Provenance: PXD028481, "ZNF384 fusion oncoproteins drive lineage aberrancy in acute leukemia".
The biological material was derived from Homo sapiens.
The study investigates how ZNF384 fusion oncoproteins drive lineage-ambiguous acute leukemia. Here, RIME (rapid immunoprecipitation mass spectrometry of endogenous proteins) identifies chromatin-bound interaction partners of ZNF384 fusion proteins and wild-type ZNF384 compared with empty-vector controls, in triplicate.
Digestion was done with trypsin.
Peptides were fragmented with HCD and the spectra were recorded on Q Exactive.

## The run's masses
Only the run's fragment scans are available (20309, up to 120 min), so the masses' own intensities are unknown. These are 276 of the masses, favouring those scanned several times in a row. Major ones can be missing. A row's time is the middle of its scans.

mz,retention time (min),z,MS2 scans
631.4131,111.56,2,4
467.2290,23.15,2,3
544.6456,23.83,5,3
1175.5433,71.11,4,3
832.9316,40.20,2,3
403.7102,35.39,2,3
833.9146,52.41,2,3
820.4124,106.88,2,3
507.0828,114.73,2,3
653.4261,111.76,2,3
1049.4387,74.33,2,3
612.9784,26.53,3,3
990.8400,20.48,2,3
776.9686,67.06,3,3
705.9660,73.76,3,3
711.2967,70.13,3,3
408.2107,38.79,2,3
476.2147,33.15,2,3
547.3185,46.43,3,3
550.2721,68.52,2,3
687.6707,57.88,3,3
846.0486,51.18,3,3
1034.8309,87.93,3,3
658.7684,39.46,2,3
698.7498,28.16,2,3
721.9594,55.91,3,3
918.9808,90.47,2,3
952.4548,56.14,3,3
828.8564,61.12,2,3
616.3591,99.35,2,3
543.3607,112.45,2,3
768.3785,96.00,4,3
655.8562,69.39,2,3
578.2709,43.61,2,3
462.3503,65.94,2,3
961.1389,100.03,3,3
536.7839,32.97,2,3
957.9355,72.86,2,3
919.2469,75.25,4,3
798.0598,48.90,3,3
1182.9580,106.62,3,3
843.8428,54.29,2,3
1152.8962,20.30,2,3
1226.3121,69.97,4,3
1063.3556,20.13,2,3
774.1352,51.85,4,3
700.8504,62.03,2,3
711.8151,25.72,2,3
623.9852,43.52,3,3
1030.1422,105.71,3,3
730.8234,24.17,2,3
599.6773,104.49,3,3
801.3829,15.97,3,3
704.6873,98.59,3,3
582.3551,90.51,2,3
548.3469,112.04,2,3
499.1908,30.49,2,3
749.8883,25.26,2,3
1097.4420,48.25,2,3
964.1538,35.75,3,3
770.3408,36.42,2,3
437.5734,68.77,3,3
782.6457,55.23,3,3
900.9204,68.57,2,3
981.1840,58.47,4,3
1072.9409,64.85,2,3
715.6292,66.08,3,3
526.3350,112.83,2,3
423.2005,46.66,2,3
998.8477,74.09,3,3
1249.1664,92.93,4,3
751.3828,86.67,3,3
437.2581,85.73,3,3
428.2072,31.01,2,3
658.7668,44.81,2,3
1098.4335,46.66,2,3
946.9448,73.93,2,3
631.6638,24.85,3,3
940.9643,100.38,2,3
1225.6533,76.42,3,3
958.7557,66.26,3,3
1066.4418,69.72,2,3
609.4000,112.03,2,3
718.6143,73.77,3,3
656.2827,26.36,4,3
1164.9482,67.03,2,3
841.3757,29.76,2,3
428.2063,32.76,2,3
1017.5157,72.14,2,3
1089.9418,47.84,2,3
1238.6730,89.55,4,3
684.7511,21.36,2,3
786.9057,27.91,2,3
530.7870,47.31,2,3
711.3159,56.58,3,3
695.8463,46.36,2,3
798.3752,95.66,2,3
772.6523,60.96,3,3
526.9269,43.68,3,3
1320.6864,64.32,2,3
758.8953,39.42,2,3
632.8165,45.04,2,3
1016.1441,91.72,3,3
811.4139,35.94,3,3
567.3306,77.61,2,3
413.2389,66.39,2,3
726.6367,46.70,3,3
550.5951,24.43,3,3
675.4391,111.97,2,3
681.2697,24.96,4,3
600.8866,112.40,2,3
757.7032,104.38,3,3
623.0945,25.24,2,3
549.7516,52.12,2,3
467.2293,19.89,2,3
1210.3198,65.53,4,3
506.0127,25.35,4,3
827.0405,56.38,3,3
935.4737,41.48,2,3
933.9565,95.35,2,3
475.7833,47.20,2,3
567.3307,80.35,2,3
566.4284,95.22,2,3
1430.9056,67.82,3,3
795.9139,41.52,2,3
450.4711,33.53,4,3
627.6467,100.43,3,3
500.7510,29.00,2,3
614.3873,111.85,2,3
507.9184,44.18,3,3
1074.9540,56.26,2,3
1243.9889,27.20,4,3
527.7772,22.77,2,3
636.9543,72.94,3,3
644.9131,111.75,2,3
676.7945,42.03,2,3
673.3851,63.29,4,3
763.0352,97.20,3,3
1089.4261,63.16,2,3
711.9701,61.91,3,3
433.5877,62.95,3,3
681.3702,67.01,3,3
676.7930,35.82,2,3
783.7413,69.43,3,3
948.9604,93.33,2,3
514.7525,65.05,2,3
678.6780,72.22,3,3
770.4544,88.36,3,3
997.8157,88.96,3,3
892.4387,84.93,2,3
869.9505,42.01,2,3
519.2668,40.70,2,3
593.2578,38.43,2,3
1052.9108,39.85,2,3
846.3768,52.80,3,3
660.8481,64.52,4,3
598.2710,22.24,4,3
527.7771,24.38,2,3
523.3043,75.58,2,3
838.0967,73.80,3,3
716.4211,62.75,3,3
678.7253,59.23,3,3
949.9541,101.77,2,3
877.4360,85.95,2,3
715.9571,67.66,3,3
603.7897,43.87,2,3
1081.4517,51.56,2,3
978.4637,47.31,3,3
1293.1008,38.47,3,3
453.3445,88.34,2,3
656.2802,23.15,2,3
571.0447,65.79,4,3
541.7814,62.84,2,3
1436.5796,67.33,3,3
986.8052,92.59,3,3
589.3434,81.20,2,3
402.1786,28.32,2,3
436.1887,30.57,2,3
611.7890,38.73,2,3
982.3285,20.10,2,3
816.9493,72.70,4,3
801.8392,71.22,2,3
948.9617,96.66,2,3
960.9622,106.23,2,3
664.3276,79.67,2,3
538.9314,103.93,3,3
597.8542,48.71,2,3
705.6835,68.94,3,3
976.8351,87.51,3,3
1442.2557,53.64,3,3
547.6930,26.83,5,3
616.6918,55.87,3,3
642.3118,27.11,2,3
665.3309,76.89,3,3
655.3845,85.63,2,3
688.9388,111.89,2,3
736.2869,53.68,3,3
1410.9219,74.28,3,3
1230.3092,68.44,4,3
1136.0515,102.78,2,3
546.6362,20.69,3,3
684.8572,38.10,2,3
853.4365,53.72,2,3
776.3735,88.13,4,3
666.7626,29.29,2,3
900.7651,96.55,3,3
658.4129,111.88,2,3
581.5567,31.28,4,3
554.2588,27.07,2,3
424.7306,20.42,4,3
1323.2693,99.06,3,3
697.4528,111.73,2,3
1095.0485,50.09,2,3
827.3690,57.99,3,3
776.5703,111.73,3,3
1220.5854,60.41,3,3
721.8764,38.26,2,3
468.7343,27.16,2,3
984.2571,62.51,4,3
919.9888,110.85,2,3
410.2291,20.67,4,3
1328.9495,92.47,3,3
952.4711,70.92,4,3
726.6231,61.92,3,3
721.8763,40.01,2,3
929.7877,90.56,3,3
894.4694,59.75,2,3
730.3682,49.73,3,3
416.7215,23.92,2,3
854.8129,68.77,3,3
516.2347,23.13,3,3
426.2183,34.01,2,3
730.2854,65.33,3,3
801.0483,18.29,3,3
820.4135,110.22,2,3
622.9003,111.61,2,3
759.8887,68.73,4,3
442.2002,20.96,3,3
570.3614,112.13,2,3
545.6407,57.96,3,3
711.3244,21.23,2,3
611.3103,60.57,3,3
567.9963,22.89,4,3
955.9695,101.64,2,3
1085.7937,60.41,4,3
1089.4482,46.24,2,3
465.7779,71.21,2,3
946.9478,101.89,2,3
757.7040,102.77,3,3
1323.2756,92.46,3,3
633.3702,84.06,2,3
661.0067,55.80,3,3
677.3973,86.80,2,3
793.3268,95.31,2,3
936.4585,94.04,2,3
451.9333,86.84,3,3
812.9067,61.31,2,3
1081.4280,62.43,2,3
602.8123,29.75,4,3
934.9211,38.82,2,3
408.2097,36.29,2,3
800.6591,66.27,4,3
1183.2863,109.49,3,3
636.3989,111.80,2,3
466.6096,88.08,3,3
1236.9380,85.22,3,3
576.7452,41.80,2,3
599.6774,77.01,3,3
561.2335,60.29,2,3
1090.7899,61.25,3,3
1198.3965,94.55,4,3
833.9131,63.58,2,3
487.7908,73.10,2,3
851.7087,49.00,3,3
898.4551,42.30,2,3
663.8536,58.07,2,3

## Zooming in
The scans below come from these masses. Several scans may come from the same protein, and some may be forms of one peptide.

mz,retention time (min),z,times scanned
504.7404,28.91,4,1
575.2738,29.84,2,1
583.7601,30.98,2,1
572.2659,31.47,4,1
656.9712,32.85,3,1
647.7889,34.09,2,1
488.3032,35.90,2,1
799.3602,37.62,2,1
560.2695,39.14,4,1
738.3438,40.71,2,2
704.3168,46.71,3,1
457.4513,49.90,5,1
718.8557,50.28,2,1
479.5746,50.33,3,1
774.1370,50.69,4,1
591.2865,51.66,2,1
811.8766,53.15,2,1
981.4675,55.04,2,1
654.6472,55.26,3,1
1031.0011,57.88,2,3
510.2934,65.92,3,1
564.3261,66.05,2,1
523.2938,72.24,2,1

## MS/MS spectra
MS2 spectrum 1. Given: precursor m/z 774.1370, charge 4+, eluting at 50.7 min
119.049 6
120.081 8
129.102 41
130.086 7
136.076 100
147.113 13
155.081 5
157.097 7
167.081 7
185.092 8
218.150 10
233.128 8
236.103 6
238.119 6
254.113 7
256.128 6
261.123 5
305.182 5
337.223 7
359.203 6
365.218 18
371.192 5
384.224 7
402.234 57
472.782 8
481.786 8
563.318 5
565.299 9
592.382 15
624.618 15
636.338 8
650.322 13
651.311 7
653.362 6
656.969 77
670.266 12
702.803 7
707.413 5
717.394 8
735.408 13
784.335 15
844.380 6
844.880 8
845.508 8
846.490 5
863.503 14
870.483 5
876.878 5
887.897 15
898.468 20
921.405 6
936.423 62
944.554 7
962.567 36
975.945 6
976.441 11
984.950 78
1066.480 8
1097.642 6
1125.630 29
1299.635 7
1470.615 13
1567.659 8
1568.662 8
Proposed peptide: KVPPGLPSSVYPPSSGEDYGRDATAYPSAK [high]
Protein: Transcription factor E2-alpha (TCF3, P15923)
Peaks accounted for: y1 147.113; y2 218.150; y3 305.182; y4 402.234; y5 565.299; y6 636.338; y12 1299.635; y12²⁺ 650.322; y16²⁺ 844.380; y17²⁺ 887.897; y18²⁺ 936.423; y18³⁺ 624.618; y19²⁺ 984.950; y19³⁺ 656.969; y20²⁺ 1066.480; b6 592.382; b9 863.503; b10 962.567; b10²⁺ 481.786; b11 1125.630; b11²⁺ 563.318; y1-H2O 129.102; y1-NH3 130.086; y4-H2O 384.224; y19-H2O²⁺ 975.945; y19-NH3²⁺ 976.441; b10-H2O 944.554; b10-H2O²⁺ 472.782; int PG 155.081; int PS-CO 157.097; int PS-H2O 167.081; int PS 185.092; int YP-CO 233.128; int PSA-H2O 238.119; int PSA 256.128; int YP 261.123; int PPGL 365.218; int PSSV 371.192; imm Y 136.076; y16²⁺ 13C 844.880

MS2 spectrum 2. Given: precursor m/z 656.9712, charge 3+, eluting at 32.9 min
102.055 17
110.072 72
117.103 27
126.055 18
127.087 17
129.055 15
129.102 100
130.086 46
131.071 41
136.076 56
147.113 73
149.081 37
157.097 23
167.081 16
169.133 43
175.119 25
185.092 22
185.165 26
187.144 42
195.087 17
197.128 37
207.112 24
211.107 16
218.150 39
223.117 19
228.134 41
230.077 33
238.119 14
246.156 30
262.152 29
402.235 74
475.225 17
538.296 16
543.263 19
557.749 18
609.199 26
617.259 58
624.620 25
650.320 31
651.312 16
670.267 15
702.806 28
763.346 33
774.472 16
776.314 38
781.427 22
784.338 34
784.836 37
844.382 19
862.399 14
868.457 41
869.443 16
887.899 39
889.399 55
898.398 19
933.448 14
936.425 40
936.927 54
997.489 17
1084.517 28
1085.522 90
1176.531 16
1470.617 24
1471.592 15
Compared with scan 1, this peptide measures about 1124.63 Da lighter. Shared peaks include scan 1's y1, y2, y4, y12²⁺, y16²⁺, y17²⁺, y18²⁺ and y18³⁺.
Proposed peptide: PPSSGEDYGRDATAYPSAK [high]
Protein: Transcription factor E2-alpha (TCF3, P15923)
Peaks accounted for: y1 147.113; y2 218.150; y4 402.235; y12²⁺ 650.320; y16²⁺ 844.382; y17²⁺ 887.899; y18²⁺ 936.425; y18³⁺ 624.620; b7 670.267; b14²⁺ 702.806; b15²⁺ 784.338; y1-H2O 129.102; y1-NH3 130.086; y14-H2O²⁺ 763.346; imm E 102.055; imm Y 136.076; b15²⁺ 13C 784.836; y18²⁺ 13C 936.927

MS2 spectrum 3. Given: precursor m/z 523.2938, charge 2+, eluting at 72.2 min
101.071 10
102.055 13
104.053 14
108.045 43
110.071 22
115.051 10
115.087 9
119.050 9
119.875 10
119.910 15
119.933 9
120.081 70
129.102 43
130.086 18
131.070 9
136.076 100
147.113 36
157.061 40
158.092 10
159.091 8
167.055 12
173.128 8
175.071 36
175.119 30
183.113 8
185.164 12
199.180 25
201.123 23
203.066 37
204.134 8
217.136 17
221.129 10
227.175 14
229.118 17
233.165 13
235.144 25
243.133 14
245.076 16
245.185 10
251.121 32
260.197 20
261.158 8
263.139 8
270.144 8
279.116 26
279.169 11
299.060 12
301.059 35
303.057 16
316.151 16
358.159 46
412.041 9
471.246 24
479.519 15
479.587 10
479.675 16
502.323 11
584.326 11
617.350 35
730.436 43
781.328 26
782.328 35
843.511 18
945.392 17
Proposed peptide: SDLLDELIK [very high]
Protein: Transcriptional regulator Kaiso (ZBTB33, Q86T24)
Peaks accounted for: y1 147.113; y2 260.197; y4 502.323; y5 617.350; y6 730.436; y7 843.511; b2 203.066; b3 316.151; y1-H2O 129.102; y1-NH3 130.086; a2 175.071; int LDE 358.159; int LLDE 471.246; imm E 102.055

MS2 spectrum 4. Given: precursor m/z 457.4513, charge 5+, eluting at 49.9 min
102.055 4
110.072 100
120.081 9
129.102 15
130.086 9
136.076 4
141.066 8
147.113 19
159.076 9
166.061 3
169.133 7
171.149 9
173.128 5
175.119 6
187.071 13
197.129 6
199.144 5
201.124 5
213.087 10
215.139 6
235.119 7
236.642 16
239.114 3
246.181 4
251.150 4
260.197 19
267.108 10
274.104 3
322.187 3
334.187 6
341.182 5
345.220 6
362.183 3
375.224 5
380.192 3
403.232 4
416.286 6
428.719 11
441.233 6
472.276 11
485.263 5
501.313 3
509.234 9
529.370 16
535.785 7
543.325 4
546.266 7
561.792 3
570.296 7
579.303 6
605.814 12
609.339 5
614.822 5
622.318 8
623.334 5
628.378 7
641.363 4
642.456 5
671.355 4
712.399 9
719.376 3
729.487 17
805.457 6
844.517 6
Proposed peptide: HELELPHLTSALHPVHPDIK [very high]
Protein: E3 SUMO-protein ligase PIAS1 (PIAS1, O75925)
Peaks accounted for: y1 147.113; y2 260.197; y3 375.224; y4 472.276; y4²⁺ 236.642; y5 609.339; y7 805.457; y7²⁺ 403.232; b2 267.108; b3 380.192; b4 509.234; b5 622.318; b6 719.376; b7²⁺ 428.719; b8²⁺ 485.263; b9²⁺ 535.785; b10²⁺ 579.303; b11²⁺ 614.822; b12²⁺ 671.355; y1-H2O 129.102; y1-NH3 130.086; b3-H2O 362.183; b10-H2O²⁺ 570.296; b11-H2O²⁺ 605.814; a2 239.114; int SA-H2O 141.066; int SA 159.076; int PV-CO 169.133; int PV 197.129; int PD 213.087; int LT 215.139; int PH 235.119; int HL 251.150; int ALH 322.187; int HPV 334.187; int PVHPD 546.266; imm E 102.055; imm H 110.072

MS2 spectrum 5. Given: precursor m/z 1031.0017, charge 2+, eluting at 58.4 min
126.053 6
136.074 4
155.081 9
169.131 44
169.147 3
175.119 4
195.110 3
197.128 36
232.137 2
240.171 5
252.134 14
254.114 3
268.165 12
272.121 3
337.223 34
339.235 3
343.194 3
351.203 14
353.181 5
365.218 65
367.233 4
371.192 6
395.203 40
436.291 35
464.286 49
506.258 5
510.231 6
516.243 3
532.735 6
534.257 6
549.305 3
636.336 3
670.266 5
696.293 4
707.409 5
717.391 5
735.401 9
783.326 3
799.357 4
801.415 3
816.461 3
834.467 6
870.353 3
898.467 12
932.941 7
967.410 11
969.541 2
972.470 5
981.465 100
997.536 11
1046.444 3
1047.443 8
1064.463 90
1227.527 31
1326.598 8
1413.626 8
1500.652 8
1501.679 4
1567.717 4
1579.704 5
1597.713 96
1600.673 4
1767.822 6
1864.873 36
Proposed peptide: VPPGLPSSVYPPSSGEDYGR [very high]
Protein: Transcription factor E2-alpha (TCF3, P15923)
Peaks accounted for: y1 175.119; y2 232.137; y3 395.203; y4 510.231; y6 696.293; y7 783.326; y8 870.353; y9 967.410; y10 1064.463; y10²⁺ 532.735; y11 1227.527; y12 1326.598; y13 1413.626; y14 1500.652; y15 1597.713; y15²⁺ 799.357; y17 1767.822; y18 1864.873; y18²⁺ 932.941; y19²⁺ 981.465; b2 197.128; b4 351.203; b5 464.286; b8 735.401; b9 834.467; b10 997.536; y10-H2O 1046.444; y10-NH3 1047.443; y15-H2O 1579.704; b8-H2O 717.391; b9-H2O 816.461; a2 169.131; a5 436.291; a8 707.409; a10 969.541; int PG 155.081; int PPG 252.134; int PGL 268.165; int PPGL 365.218; int PSSV 371.192; int PSSVY 534.257; int PPGLPS 549.305; imm Y 136.074

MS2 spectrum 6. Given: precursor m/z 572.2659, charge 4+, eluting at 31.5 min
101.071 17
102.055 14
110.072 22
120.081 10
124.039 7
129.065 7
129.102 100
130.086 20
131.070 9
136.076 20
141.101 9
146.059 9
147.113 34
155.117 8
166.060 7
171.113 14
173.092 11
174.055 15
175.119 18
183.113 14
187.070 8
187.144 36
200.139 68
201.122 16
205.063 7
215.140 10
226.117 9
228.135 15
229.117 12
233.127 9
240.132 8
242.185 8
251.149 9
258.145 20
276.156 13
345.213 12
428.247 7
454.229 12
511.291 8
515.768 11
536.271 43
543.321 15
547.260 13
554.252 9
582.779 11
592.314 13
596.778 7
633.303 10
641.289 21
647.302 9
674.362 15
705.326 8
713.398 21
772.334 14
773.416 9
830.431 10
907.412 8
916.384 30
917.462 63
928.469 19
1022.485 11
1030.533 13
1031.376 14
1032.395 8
Proposed peptide: KLGEM(ox)W(diox)NNTAADDKQPYEK [high]
Protein: High mobility group protein B1 (HMGB1, P09429)
Peaks accounted for: y1 147.113; y2 276.156; y4 536.271; y7²⁺ 454.229; y8 1022.485; y9²⁺ 547.260; y10²⁺ 582.779; y11²⁺ 633.303; b2 242.185; b4 428.247; y1-H2O 129.102; y1-NH3 130.086; y2-H2O 258.145; y5-NH3 647.302; b3-H2O²⁺ 141.101; imm Q 101.071; imm E 102.055; imm Y 136.076

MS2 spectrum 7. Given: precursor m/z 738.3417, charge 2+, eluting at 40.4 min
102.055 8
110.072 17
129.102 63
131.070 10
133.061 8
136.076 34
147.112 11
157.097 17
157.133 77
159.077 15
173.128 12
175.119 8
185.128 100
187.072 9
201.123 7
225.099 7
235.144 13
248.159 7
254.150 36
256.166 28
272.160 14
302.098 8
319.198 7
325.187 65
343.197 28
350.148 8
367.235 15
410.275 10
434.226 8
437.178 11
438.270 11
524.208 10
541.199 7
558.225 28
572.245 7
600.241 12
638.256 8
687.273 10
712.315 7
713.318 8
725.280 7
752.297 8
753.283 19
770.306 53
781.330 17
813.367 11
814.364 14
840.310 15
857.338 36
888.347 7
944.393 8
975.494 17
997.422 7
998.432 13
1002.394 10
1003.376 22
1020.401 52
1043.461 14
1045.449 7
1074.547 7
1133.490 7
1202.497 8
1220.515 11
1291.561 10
Proposed peptide: ALASIYSPDHSSNN [very high]
Protein: Transcription factor E2-alpha (TCF3, P15923)
Peaks accounted for: y1 133.061; y5 558.225; y7 770.306; y8 857.338; y9 1020.401; y10 1133.490; y11 1220.515; y12 1291.561; b2 185.128; b3 256.166; b4 343.197; y5-NH3 541.199; y7-H2O 752.297; y7-NH3 753.283; y8-NH3 840.310; y9-H2O 1002.394; y9-NH3 1003.376; y11-H2O 1202.497; b4-H2O 325.187; b5-H2O 438.270; a2 157.133; int AS 159.077; int SI-CO 173.128; int SI 201.123; int HS 225.099; int LAS-H2O 254.150; int LAS 272.160; int PDH 350.148; int SPDH 437.178; int PDHSS 524.208; int PDHSSN 638.256; imm H 110.072; imm Y 136.076

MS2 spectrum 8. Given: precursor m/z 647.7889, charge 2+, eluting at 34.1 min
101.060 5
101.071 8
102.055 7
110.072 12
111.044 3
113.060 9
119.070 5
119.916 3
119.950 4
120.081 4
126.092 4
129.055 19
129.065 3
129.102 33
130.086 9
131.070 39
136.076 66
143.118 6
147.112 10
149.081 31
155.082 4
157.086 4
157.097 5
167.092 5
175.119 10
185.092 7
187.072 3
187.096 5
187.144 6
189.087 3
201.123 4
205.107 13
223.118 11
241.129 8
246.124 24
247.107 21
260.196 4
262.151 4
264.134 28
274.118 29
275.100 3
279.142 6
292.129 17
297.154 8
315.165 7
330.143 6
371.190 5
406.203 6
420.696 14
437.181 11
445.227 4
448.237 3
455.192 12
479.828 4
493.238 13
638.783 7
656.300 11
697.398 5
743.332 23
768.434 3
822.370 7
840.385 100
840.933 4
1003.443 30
Proposed peptide: QYYPSYSGSSR [very high]
Protein: Transcription factor E2-alpha (TCF3, P15923)
Peaks accounted for: y1 175.119; y2 262.151; y4 406.203; y5 493.238; y6 656.300; y7 743.332; y8 840.385; y8²⁺ 420.696; y9 1003.443; b2 292.129; b3 455.192; y8-H2O 822.370; b2-H2O 274.118; b2-NH3 275.100; b3-H2O 437.181; a1 101.071; a2 264.134; prec-H2O²⁺ 638.783; int PS-CO 157.097; int PS 185.092; imm Y 136.076

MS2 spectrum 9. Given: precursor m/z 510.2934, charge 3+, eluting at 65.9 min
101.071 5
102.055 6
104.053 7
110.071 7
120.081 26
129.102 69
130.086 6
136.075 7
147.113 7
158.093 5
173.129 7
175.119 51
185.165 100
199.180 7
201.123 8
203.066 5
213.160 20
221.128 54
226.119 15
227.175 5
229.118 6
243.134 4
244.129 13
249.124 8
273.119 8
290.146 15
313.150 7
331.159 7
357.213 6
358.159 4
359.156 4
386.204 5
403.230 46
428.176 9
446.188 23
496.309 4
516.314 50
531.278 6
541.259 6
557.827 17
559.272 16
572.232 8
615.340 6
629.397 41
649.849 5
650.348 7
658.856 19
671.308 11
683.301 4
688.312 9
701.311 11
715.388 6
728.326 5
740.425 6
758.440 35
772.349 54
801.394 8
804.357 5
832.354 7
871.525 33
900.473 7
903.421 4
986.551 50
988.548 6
Proposed peptide: VISDKDLELLLDR [very high]
Protein: Lymphoid-specific helicase (HELLS, Q9NRZ9)
Peaks accounted for: y1 175.119; y2 290.146; y3 403.230; y4 516.314; y5 629.397; y6 758.440; y7 871.525; y8 986.551; y9²⁺ 557.827; y10²⁺ 615.340; y11²⁺ 658.856; b2 213.160; b8 900.473; y1-NH3 158.093; y2-NH3 273.119; y3-NH3 386.204; y6-H2O 740.425; y11-H2O²⁺ 649.849; y11-NH3²⁺ 650.348; a2 185.165; int IS-CO 173.129; int LL-CO 199.180; int IS 201.123; int SD 203.066; int LL 227.175; int DL 229.118; int LE 243.134; int DK 244.129; int SDK-H2O 313.150; int SDK 331.159; int KDL 357.213; int DLE 358.159; int DKD 359.156; int SDKD 446.188; imm E 102.055

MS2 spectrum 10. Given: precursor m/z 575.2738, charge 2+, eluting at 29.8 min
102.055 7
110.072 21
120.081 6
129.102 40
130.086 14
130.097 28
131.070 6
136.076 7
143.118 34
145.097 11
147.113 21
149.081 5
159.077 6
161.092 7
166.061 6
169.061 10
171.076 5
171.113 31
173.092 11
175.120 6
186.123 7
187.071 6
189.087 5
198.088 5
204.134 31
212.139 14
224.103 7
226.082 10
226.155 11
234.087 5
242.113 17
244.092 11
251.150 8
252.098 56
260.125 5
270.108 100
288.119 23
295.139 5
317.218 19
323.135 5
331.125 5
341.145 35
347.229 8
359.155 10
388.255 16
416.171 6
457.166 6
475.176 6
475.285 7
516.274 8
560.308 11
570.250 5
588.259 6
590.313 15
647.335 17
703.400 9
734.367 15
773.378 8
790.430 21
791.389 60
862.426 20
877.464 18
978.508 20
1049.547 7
Proposed peptide: (fo)-GTTAGSSGDALGK [high]
Protein: Transcription factor E2-alpha (TCF3, P15923)
Peaks accounted for: y1 147.113; y2 204.134; y3 317.218; y4 388.255; y6 560.308; y7 647.335; y8 734.367; y9 791.389; y10 862.426; b2 187.071; b3 288.119; b4 359.155; y1-H2O 129.102; y1-NH3 130.086; y2-H2O 186.123; y9-H2O 773.378; b2-H2O 169.061; b3-H2O 270.108; b4-H2O 341.145; a2 159.077; a3 260.125; int LG-CO 143.118; int TA-CO 145.097; int LG 171.113; int TA 173.092; int GDA 244.092; int SGDA 331.125

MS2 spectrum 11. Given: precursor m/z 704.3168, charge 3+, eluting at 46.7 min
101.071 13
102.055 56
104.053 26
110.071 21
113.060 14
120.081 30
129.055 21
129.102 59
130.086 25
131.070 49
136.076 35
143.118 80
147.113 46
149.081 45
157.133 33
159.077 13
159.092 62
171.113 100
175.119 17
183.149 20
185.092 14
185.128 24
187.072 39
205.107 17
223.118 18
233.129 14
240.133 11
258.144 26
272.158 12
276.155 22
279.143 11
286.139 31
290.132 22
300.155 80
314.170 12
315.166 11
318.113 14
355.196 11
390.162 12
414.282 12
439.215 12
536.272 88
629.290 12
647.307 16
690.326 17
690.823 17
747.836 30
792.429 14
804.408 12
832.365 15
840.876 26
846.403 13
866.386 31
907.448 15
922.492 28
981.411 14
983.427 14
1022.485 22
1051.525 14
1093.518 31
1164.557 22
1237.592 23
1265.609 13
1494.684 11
Relative to scan 6, this peptide measures about 175.11 Da lighter. The peaks in common include that scan's y1, y2, y4 and y8.
Proposed peptide: LGEMWN(deam)NTAADDKQPYEK [moderate]; LGEMWNN(deam)TAADDKQPYEK [very low]
Protein: High mobility group protein B1 (HMGB1, P09429)
Peaks accounted for, assuming the first: y1 147.113; y2 276.155; y3 439.215; y4 536.272; y6 792.429; y7 907.448; y8 1022.485; y9 1093.518; y10 1164.557; y11 1265.609; y12²⁺ 690.326; y13 1494.684; y13²⁺ 747.836; y14²⁺ 840.876; b2 171.113; b3 300.155; y1-H2O 129.102; y1-NH3 130.086; y2-H2O 258.144; y5-NH3 647.307; y14-NH3²⁺ 832.365; a2 143.118; a3 272.158; int GE-CO 159.077; int GE 187.072; int GEM 318.113; imm Q 101.071; imm E 102.055; imm M 104.053; imm Y 136.076; imm W 159.092; y12²⁺ 13C 690.823

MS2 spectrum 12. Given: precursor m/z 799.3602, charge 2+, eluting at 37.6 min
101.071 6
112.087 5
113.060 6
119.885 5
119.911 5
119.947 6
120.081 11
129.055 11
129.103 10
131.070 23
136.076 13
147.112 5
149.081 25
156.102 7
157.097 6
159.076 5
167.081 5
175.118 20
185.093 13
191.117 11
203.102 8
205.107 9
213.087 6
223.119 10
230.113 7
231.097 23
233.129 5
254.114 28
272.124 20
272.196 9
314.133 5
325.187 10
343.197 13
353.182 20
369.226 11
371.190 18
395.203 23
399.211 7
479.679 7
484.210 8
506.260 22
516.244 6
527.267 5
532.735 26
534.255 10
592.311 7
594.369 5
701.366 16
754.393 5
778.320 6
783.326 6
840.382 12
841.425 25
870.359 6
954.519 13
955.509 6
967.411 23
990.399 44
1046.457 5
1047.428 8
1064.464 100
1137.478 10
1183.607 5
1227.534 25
Compared with scan 5, this peptide measures about 463.28 Da lighter. Shared peaks include that scan's y1, y3, y7, y8, y9, y10, y10²⁺ and y11. Moved by the same mass: scan 5's b8 to 272.124 (b3 here), b9 to 371.190 (b4 here), b10 to 534.255 (b5 here).
Proposed peptide: PSSVYPPSSGEDYGR [very high]
Protein: Transcription factor E2-alpha (TCF3, P15923)
Peaks accounted for: y1 175.118; y3 395.203; y7 783.326; y8 870.359; y9 967.411; y9²⁺ 484.210; y10 1064.464; y10²⁺ 532.735; y11 1227.534; b2 185.093; b3 272.124; b4 371.190; b5 534.255; y10-H2O 1046.457; y10-NH3 1047.428; b2-H2O 167.081; b3-H2O 254.114; b4-H2O 353.182; b5-H2O 516.244; a2 157.097; a4 343.197; a5 506.260; imm R-NH3 112.087; imm Y 136.076

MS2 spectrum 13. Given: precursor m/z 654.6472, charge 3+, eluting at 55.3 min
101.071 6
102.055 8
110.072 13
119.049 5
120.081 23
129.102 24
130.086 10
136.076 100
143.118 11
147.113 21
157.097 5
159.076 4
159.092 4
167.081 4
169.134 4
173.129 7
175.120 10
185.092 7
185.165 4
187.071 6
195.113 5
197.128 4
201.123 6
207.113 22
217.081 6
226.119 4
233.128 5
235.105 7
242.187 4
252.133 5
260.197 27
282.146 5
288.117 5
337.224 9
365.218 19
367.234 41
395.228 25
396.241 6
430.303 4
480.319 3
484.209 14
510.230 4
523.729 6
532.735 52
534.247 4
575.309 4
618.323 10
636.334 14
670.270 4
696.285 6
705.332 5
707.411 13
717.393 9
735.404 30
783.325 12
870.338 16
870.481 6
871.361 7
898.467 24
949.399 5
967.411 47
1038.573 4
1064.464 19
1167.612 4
Compared with scan 5, the neutral mass is about 99.07 Da lighter. Shared peaks include scan 5's y1, y4, y7, y9, y10 and y10²⁺. Shifted by that mass: scan 5's b4 to 252.133 (b3 here), b5 to 365.218 (b4 here), b8 to 636.334 (b7 here), b9 to 735.404 (b8 here), b10 to 898.467 (b9 here).
Proposed peptide: PPGLPSSVYPPSSGEDYGR [very high]
Protein: Transcription factor E2-alpha (TCF3, P15923)
Peaks accounted for: y1 175.120; y4 510.230; y7 783.325; y9 967.411; y9²⁺ 484.209; y10 1064.464; y10²⁺ 532.735; b2 195.113; b3 252.133; b4 365.218; b7 636.334; b8 735.404; b9 898.467; y9-H2O 949.399; y10-H2O²⁺ 523.729; b7-H2O 618.323; b8-H2O 717.393; a4 337.224; a8 707.411; int PS-CO 157.097; int GE-CO 159.076; int PS-H2O 167.081; int PS 185.092; int GE 187.071; int PPS 282.146; imm E 102.055; imm Y 136.076

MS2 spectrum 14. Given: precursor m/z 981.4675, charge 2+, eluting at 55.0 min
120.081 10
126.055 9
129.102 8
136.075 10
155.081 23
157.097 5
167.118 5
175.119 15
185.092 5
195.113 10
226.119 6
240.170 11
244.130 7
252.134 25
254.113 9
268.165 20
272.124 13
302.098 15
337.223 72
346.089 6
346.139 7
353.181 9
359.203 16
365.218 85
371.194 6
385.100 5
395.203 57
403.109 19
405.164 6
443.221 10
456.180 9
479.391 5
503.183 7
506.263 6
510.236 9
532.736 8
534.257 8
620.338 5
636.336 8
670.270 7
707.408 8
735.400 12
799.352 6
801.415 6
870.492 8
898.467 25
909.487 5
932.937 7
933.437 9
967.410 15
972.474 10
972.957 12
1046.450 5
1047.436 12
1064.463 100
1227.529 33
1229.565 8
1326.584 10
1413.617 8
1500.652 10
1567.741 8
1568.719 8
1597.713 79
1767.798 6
The same neutral mass as scan 13, at another charge and at about the same time. Shared peaks include that scan's b7, b8, b9, y1, y4, y9, y10 and y10²⁺.
Proposed peptide: PPGLPSSVYPPSSGEDYGR [very high]
Protein: Transcription factor E2-alpha (TCF3, P15923)
Peaks accounted for: y1 175.119; y3 395.203; y4 510.236; y9 967.410; y10 1064.463; y10²⁺ 532.736; y11 1227.529; y12 1326.584; y13 1413.617; y14 1500.652; y15 1597.713; y15²⁺ 799.352; y18²⁺ 932.937; b2 195.113; b3 252.134; b4 365.218; b7 636.336; b8 735.400; b9 898.467; b16 1567.741; y10-H2O 1046.450; y10-NH3 1047.436; a2 167.118; a4 337.223; a8 707.408; prec-NH3²⁺ 972.957; int PG 155.081; int PS-CO 157.097; int PS 185.092; int PSS-H2O 254.113; int PGL 268.165; int PSS 272.124; int GED 302.098; int PSSV 371.194; int PSSVY 534.257; imm Y 136.075; y18²⁺ 13C 933.437

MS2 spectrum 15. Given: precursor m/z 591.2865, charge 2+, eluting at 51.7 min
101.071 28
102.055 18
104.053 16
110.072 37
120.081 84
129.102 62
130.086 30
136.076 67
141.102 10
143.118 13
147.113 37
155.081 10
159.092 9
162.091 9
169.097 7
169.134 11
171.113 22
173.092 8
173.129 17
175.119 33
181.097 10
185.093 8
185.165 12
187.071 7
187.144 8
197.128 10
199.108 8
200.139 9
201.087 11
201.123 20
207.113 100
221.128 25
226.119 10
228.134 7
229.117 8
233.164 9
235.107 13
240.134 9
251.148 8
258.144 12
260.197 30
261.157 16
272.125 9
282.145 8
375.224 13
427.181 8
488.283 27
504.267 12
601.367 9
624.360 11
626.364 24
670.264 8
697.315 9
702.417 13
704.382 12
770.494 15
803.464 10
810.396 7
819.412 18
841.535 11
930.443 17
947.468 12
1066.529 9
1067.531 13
Proposed peptide: SFQDSLEDIK [very high]
Protein: Shugoshin 1 (SGO1, Q5FBB7)
Peaks accounted for: y1 147.113; y2 260.197; y3 375.224; y4 504.267; y6 704.382; y7 819.412; y8 947.468; b2 235.107; y1-H2O 129.102; y1-NH3 130.086; y8-NH3 930.443; a2 207.113; imm Q 101.071; imm E 102.055; imm F 120.081

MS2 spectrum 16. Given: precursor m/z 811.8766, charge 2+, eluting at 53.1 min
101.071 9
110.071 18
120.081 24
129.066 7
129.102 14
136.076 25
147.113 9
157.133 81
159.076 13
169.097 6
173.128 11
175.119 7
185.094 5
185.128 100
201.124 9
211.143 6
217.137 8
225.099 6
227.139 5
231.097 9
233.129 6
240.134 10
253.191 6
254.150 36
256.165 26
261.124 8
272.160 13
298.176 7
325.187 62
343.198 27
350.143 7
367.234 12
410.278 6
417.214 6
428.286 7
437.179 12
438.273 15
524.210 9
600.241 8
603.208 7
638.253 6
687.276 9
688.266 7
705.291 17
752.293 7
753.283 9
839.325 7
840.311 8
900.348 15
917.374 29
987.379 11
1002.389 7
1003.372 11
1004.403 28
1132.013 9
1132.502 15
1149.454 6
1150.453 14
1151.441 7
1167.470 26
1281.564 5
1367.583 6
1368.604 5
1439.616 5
Against scan 7, this peptide measures about 147.07 Da heavier. The peaks in common include scan 7's b2, b3 and b4. Shifted by that mass: that scan's y5 to 705.291 (y6 here), y7 to 917.374 (y8 here), y8 to 1004.403 (y9 here), y9 to 1167.470 (y10 here), y11 to 1367.583 (y12 here).
Proposed peptide: ALASIYSPDHSSNNF [very high]
Protein: Transcription factor E2-alpha (TCF3, P15923)
Peaks accounted for: y6 705.291; y8 917.374; y9 1004.403; y10 1167.470; y12 1367.583; b2 185.128; b3 256.165; b4 343.198; y6-NH3 688.266; y8-NH3 900.348; y9-NH3 987.379; y10-H2O 1149.454; b4-H2O 325.187; b5-H2O 438.273; a2 157.133; int AS 159.076; int SI-CO 173.128; int SI 201.124; int HS 225.099; int LAS-H2O 254.150; int LAS 272.160; int PDH 350.143; int SPDH 437.179; int PDHSS 524.210; int PDHSSN 638.253; imm H 110.071; imm F 120.081; imm Y 136.076

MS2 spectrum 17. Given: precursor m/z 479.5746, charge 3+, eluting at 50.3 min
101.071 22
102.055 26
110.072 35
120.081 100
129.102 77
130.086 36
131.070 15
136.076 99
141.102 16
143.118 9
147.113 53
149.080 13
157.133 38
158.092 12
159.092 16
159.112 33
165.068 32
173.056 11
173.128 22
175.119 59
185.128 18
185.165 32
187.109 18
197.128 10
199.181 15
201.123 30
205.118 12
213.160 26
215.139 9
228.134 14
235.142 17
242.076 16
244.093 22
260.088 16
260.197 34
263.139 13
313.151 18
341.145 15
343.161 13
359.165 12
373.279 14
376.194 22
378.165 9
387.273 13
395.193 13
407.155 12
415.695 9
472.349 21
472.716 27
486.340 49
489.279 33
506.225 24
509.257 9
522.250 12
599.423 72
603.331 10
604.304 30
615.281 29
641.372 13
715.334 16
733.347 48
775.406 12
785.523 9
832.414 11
Proposed peptide: VYDQVVEDLNSR [very high]
Protein: RNA polymerase II subunit A C-terminal domain phosphatase SSU72 (SSU72, Q9NP77)
Peaks accounted for: y1 175.119; y3 376.194; y4 489.279; y5 604.304; y6 733.347; y7 832.414; b2 263.139; b3 378.165; b4 506.225; y1-NH3 158.092; y3-NH3 359.165; y6-H2O 715.334; a2 235.142; int DQV 343.161; int YDQ 407.155; imm Q 101.071; imm E 102.055; imm Y 136.076

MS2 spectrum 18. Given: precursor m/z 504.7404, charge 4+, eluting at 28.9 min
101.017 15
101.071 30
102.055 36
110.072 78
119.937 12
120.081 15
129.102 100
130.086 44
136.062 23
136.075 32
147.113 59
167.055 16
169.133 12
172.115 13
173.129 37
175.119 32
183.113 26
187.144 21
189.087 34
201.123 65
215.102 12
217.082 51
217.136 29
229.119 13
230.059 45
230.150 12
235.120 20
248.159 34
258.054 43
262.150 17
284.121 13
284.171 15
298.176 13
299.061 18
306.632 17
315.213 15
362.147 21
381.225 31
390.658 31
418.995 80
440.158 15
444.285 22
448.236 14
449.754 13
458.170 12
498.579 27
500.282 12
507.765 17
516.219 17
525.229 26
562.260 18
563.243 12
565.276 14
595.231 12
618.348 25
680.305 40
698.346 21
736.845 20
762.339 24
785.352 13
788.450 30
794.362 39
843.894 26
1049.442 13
Proposed peptide: LSEVDIDDDERPHNPHK [very high]
Protein: Spliceosome-associated protein CWC27 homolog (CWC27, Q6UX04)
Peaks accounted for: y1 147.113; y2 284.171; y3 381.225; y8²⁺ 507.765; y9²⁺ 565.276; y11²⁺ 680.305; y12²⁺ 736.845; y13²⁺ 794.362; y14²⁺ 843.894; b2 201.123; y1-H2O 129.102; y1-NH3 130.086; y13-H2O²⁺ 785.352; b2-H2O 183.113; a2 173.129; imm E 102.055; imm H 110.072

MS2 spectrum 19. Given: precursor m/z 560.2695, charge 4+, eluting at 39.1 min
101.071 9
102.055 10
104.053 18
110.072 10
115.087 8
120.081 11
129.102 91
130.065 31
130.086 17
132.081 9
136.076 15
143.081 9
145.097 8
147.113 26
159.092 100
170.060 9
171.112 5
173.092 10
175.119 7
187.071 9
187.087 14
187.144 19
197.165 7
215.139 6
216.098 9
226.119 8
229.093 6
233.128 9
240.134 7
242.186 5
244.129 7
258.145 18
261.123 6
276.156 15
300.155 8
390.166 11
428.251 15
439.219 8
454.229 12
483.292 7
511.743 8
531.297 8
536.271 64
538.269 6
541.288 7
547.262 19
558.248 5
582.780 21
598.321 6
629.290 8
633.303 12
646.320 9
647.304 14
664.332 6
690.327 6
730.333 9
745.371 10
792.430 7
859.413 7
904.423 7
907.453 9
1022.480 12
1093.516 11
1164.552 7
Compared with scan 6, the neutral mass is about 47.99 Da lighter. Shared peaks include scan 6's y1, y2, y4, y7²⁺, y8, y9²⁺, y10²⁺ and y11²⁺.
Proposed peptide: KLGEMWNNTAADDKQPYEK [very high]
Protein: High mobility group protein B1 (HMGB1, P09429)
Peaks accounted for: y1 147.113; y2 276.156; y3 439.219; y4 536.271; y5 664.332; y6 792.430; y7 907.453; y7²⁺ 454.229; y8 1022.480; y8²⁺ 511.743; y9 1093.516; y9²⁺ 547.262; y10 1164.552; y10²⁺ 582.780; y11²⁺ 633.303; y12²⁺ 690.327; b2 242.186; b4 428.251; b6 745.371; b7 859.413; y1-H2O 129.102; y1-NH3 130.086; y2-H2O 258.145; y5-H2O 646.320; y5-NH3 647.304; int AA-CO 115.087; int AA 143.081; int TA-CO 145.097; int LG 171.112; int TA 173.092; int GE 187.071; int NT 216.098; int QP 226.119; int NN 229.093; int PY-CO 233.128; int DK 244.129; int PY 261.123; int LGE 300.155; int PYE 390.166; imm Q 101.071; imm E 102.055; imm M 104.053; imm Y 136.076; imm W 159.092

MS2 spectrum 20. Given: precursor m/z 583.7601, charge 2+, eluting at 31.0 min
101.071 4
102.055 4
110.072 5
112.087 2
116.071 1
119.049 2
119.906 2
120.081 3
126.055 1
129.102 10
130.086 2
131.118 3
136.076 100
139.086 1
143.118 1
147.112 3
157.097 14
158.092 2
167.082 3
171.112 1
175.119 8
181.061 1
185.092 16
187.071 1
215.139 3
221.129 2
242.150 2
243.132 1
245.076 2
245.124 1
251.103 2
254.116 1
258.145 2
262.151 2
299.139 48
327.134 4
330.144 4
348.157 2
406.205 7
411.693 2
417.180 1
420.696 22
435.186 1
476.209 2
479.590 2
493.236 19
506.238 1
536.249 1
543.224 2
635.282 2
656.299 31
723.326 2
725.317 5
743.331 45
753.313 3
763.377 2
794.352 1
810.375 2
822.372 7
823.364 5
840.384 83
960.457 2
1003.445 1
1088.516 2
Against scan 8, this peptide measures about 128.06 Da lighter. Shared peaks include that scan's y2, y4, y5, y6, y7, y8, y8²⁺ and y9. Shifted by that mass: that scan's b3 to 327.134 (b2 here).
Proposed peptide: YYPSYSGSSR [very high]
Protein: Transcription factor E2-alpha (TCF3, P15923)
Peaks accounted for: y1 175.119; y2 262.151; y4 406.205; y5 493.236; y6 656.299; y7 743.331; y8 840.384; y8²⁺ 420.696; y9 1003.445; b2 327.134; y1-NH3 158.092; y2-NH3 245.124; y5-NH3 476.209; y7-H2O 725.317; y8-H2O 822.372; y8-NH3 823.364; y8-H2O²⁺ 411.693; a2 299.139; int PS-CO 157.097; int PS-H2O 167.082; int PS 185.092; int SY 251.103; int YPS-H2O 330.144; int YPS 348.157; int PSYS 435.186; imm R-NH3 112.087; imm Y 136.076

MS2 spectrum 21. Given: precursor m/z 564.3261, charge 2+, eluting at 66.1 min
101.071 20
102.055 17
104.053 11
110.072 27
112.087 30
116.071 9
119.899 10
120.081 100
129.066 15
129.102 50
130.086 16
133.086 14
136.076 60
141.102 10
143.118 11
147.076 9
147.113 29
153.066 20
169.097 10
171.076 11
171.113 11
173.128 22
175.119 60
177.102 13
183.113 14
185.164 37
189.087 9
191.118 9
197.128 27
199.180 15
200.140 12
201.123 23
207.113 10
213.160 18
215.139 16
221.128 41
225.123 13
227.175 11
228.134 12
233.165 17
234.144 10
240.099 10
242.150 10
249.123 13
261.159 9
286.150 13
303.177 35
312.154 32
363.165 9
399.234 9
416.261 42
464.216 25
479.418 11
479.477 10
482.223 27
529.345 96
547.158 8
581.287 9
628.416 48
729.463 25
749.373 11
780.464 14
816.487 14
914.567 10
Proposed peptide: (pyro)-QLSSTVLLQR [very high]
Protein: E3 SUMO-protein ligase PIAS1 (PIAS1, O75925)
Peaks accounted for: y1 175.119; y2 303.177; y3 416.261; y4 529.345; y5 628.416; y6 729.463; y7 816.487; b2 225.123; b3 312.154; y2-NH3 286.150; y3-NH3 399.234; b2-H2O 207.113; b5-H2O 482.223; b6-H2O 581.287; a2 197.128; imm Q 101.071; imm R-NH3 112.087

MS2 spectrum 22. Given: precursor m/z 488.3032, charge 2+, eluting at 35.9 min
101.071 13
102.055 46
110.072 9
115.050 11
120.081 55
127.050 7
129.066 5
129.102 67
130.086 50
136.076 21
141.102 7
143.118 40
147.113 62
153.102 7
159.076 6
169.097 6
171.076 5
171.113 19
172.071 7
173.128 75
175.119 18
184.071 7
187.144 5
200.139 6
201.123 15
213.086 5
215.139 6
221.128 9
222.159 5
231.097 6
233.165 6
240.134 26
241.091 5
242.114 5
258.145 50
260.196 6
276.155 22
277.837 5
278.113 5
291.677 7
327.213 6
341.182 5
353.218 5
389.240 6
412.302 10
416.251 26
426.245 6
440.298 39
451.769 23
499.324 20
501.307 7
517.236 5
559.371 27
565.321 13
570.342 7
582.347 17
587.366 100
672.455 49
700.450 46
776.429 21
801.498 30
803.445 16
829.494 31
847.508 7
Proposed peptide: RVAIFIEK [very high]
Protein: Protein RCC2 (RCC2, Q9P258)
Peaks accounted for: y1 147.113; y2 276.155; y3 389.240; b3 327.213; b4 440.298; b5 587.366; b6 700.450; b7 829.494; y1-H2O 129.102; y1-NH3 130.086; y2-H2O 258.145; b5-NH3 570.342; a4 412.302; a5 559.371; a6 672.455; a7 801.498; int VA-CO 143.118; int VA 171.113; imm E 102.055; imm F 120.081

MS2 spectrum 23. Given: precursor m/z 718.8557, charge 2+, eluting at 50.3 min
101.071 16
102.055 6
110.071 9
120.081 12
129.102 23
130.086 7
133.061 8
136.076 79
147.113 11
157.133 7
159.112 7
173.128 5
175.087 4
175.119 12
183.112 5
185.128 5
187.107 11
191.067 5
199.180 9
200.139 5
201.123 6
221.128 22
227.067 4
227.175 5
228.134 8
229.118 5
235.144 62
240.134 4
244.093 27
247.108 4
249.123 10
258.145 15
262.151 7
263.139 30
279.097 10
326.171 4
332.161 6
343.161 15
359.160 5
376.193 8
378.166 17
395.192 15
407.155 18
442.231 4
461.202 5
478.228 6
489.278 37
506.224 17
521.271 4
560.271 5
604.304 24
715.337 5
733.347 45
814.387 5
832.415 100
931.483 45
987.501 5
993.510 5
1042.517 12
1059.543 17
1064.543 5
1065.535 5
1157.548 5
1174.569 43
The same neutral mass as scan 17, at another charge and at about the same time. The peaks in common include scan 17's b3, b4, y1, y3, y4, y5, y6 and y7.
Proposed peptide: VYDQVVEDLNSR [very high]
Protein: RNA polymerase II subunit A C-terminal domain phosphatase SSU72 (SSU72, Q9NP77)
Peaks accounted for: y1 175.119; y2 262.151; y3 376.193; y4 489.278; y5 604.304; y6 733.347; y7 832.415; y8 931.483; y9 1059.543; y10 1174.569; b2 263.139; b3 378.166; b4 506.224; y6-H2O 715.337; y9-NH3 1042.517; y9-H2O²⁺ 521.271; b10-H2O 1157.548; a2 235.144; a4 478.228; int QV-CO 200.139; int VE-CO 201.123; int QV 228.134; int VE 229.118; int DQ 244.093; int YD 279.097; int DQV 343.161; int YDQ 407.155; int DQVV 442.231; imm Q 101.071; imm E 102.055; imm Y 136.076

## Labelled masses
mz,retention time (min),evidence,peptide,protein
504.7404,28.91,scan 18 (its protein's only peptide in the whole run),LSEVDIDDDERPHNPHK,CWC27 (rests on one peptide)
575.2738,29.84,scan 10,(fo)-GTTAGSSGDALGK,TCF3
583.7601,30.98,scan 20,YYPSYSGSSR,TCF3
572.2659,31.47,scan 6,KLGEM(ox)W(diox)NNTAADDKQPYEK,HMGB1
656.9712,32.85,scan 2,PPSSGEDYGRDATAYPSAK,TCF3
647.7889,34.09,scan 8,QYYPSYSGSSR,TCF3
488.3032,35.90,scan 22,RVAIFIEK,RCC2
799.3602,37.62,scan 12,PSSVYPPSSGEDYGR,TCF3
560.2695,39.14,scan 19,KLGEMWNNTAADDKQPYEK,HMGB1
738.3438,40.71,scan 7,ALASIYSPDHSSNN,TCF3
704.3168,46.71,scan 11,LGEMWN(deam)NTAADDKQPYEK (site uncertain),HMGB1
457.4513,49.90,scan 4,HELELPHLTSALHPVHPDIK,PIAS1
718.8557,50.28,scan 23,VYDQVVEDLNSR,SSU72
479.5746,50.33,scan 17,VYDQVVEDLNSR,SSU72
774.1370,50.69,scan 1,KVPPGLPSSVYPPSSGEDYGRDATAYPSAK,TCF3
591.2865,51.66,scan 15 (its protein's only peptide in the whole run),SFQDSLEDIK,SGO1 (rests on one peptide)
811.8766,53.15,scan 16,ALASIYSPDHSSNNF,TCF3
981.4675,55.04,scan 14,PPGLPSSVYPPSSGEDYGR,TCF3
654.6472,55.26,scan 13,PPGLPSSVYPPSSGEDYGR,TCF3
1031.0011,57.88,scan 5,VPPGLPSSVYPPSSGEDYGR,TCF3
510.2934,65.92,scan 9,VISDKDLELLLDR,HELLS
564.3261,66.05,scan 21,(pyro)-QLSSTVLLQR,PIAS1
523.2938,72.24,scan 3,SDLLDELIK,ZBTB33

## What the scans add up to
- Scans 1, 2, 5, 7, 8, 10, 12, 13, 14, 16 and 20: 10 peptides of Transcription factor E2-alpha (TCF3, P15923). These scans cover residues 148-158, 175-204 and 322-349 of its 654 residues.
- Scans 4 and 21: 2 peptides of E3 SUMO-protein ligase PIAS1 (PIAS1, O75925). These scans cover residues 118-137 and 287-296 of its 651 residues.
- Scans 6, 11 and 19: 2 peptides of High mobility group protein B1 (HMGB1, P09429). These scans cover residues 128-146 of its 215 residues.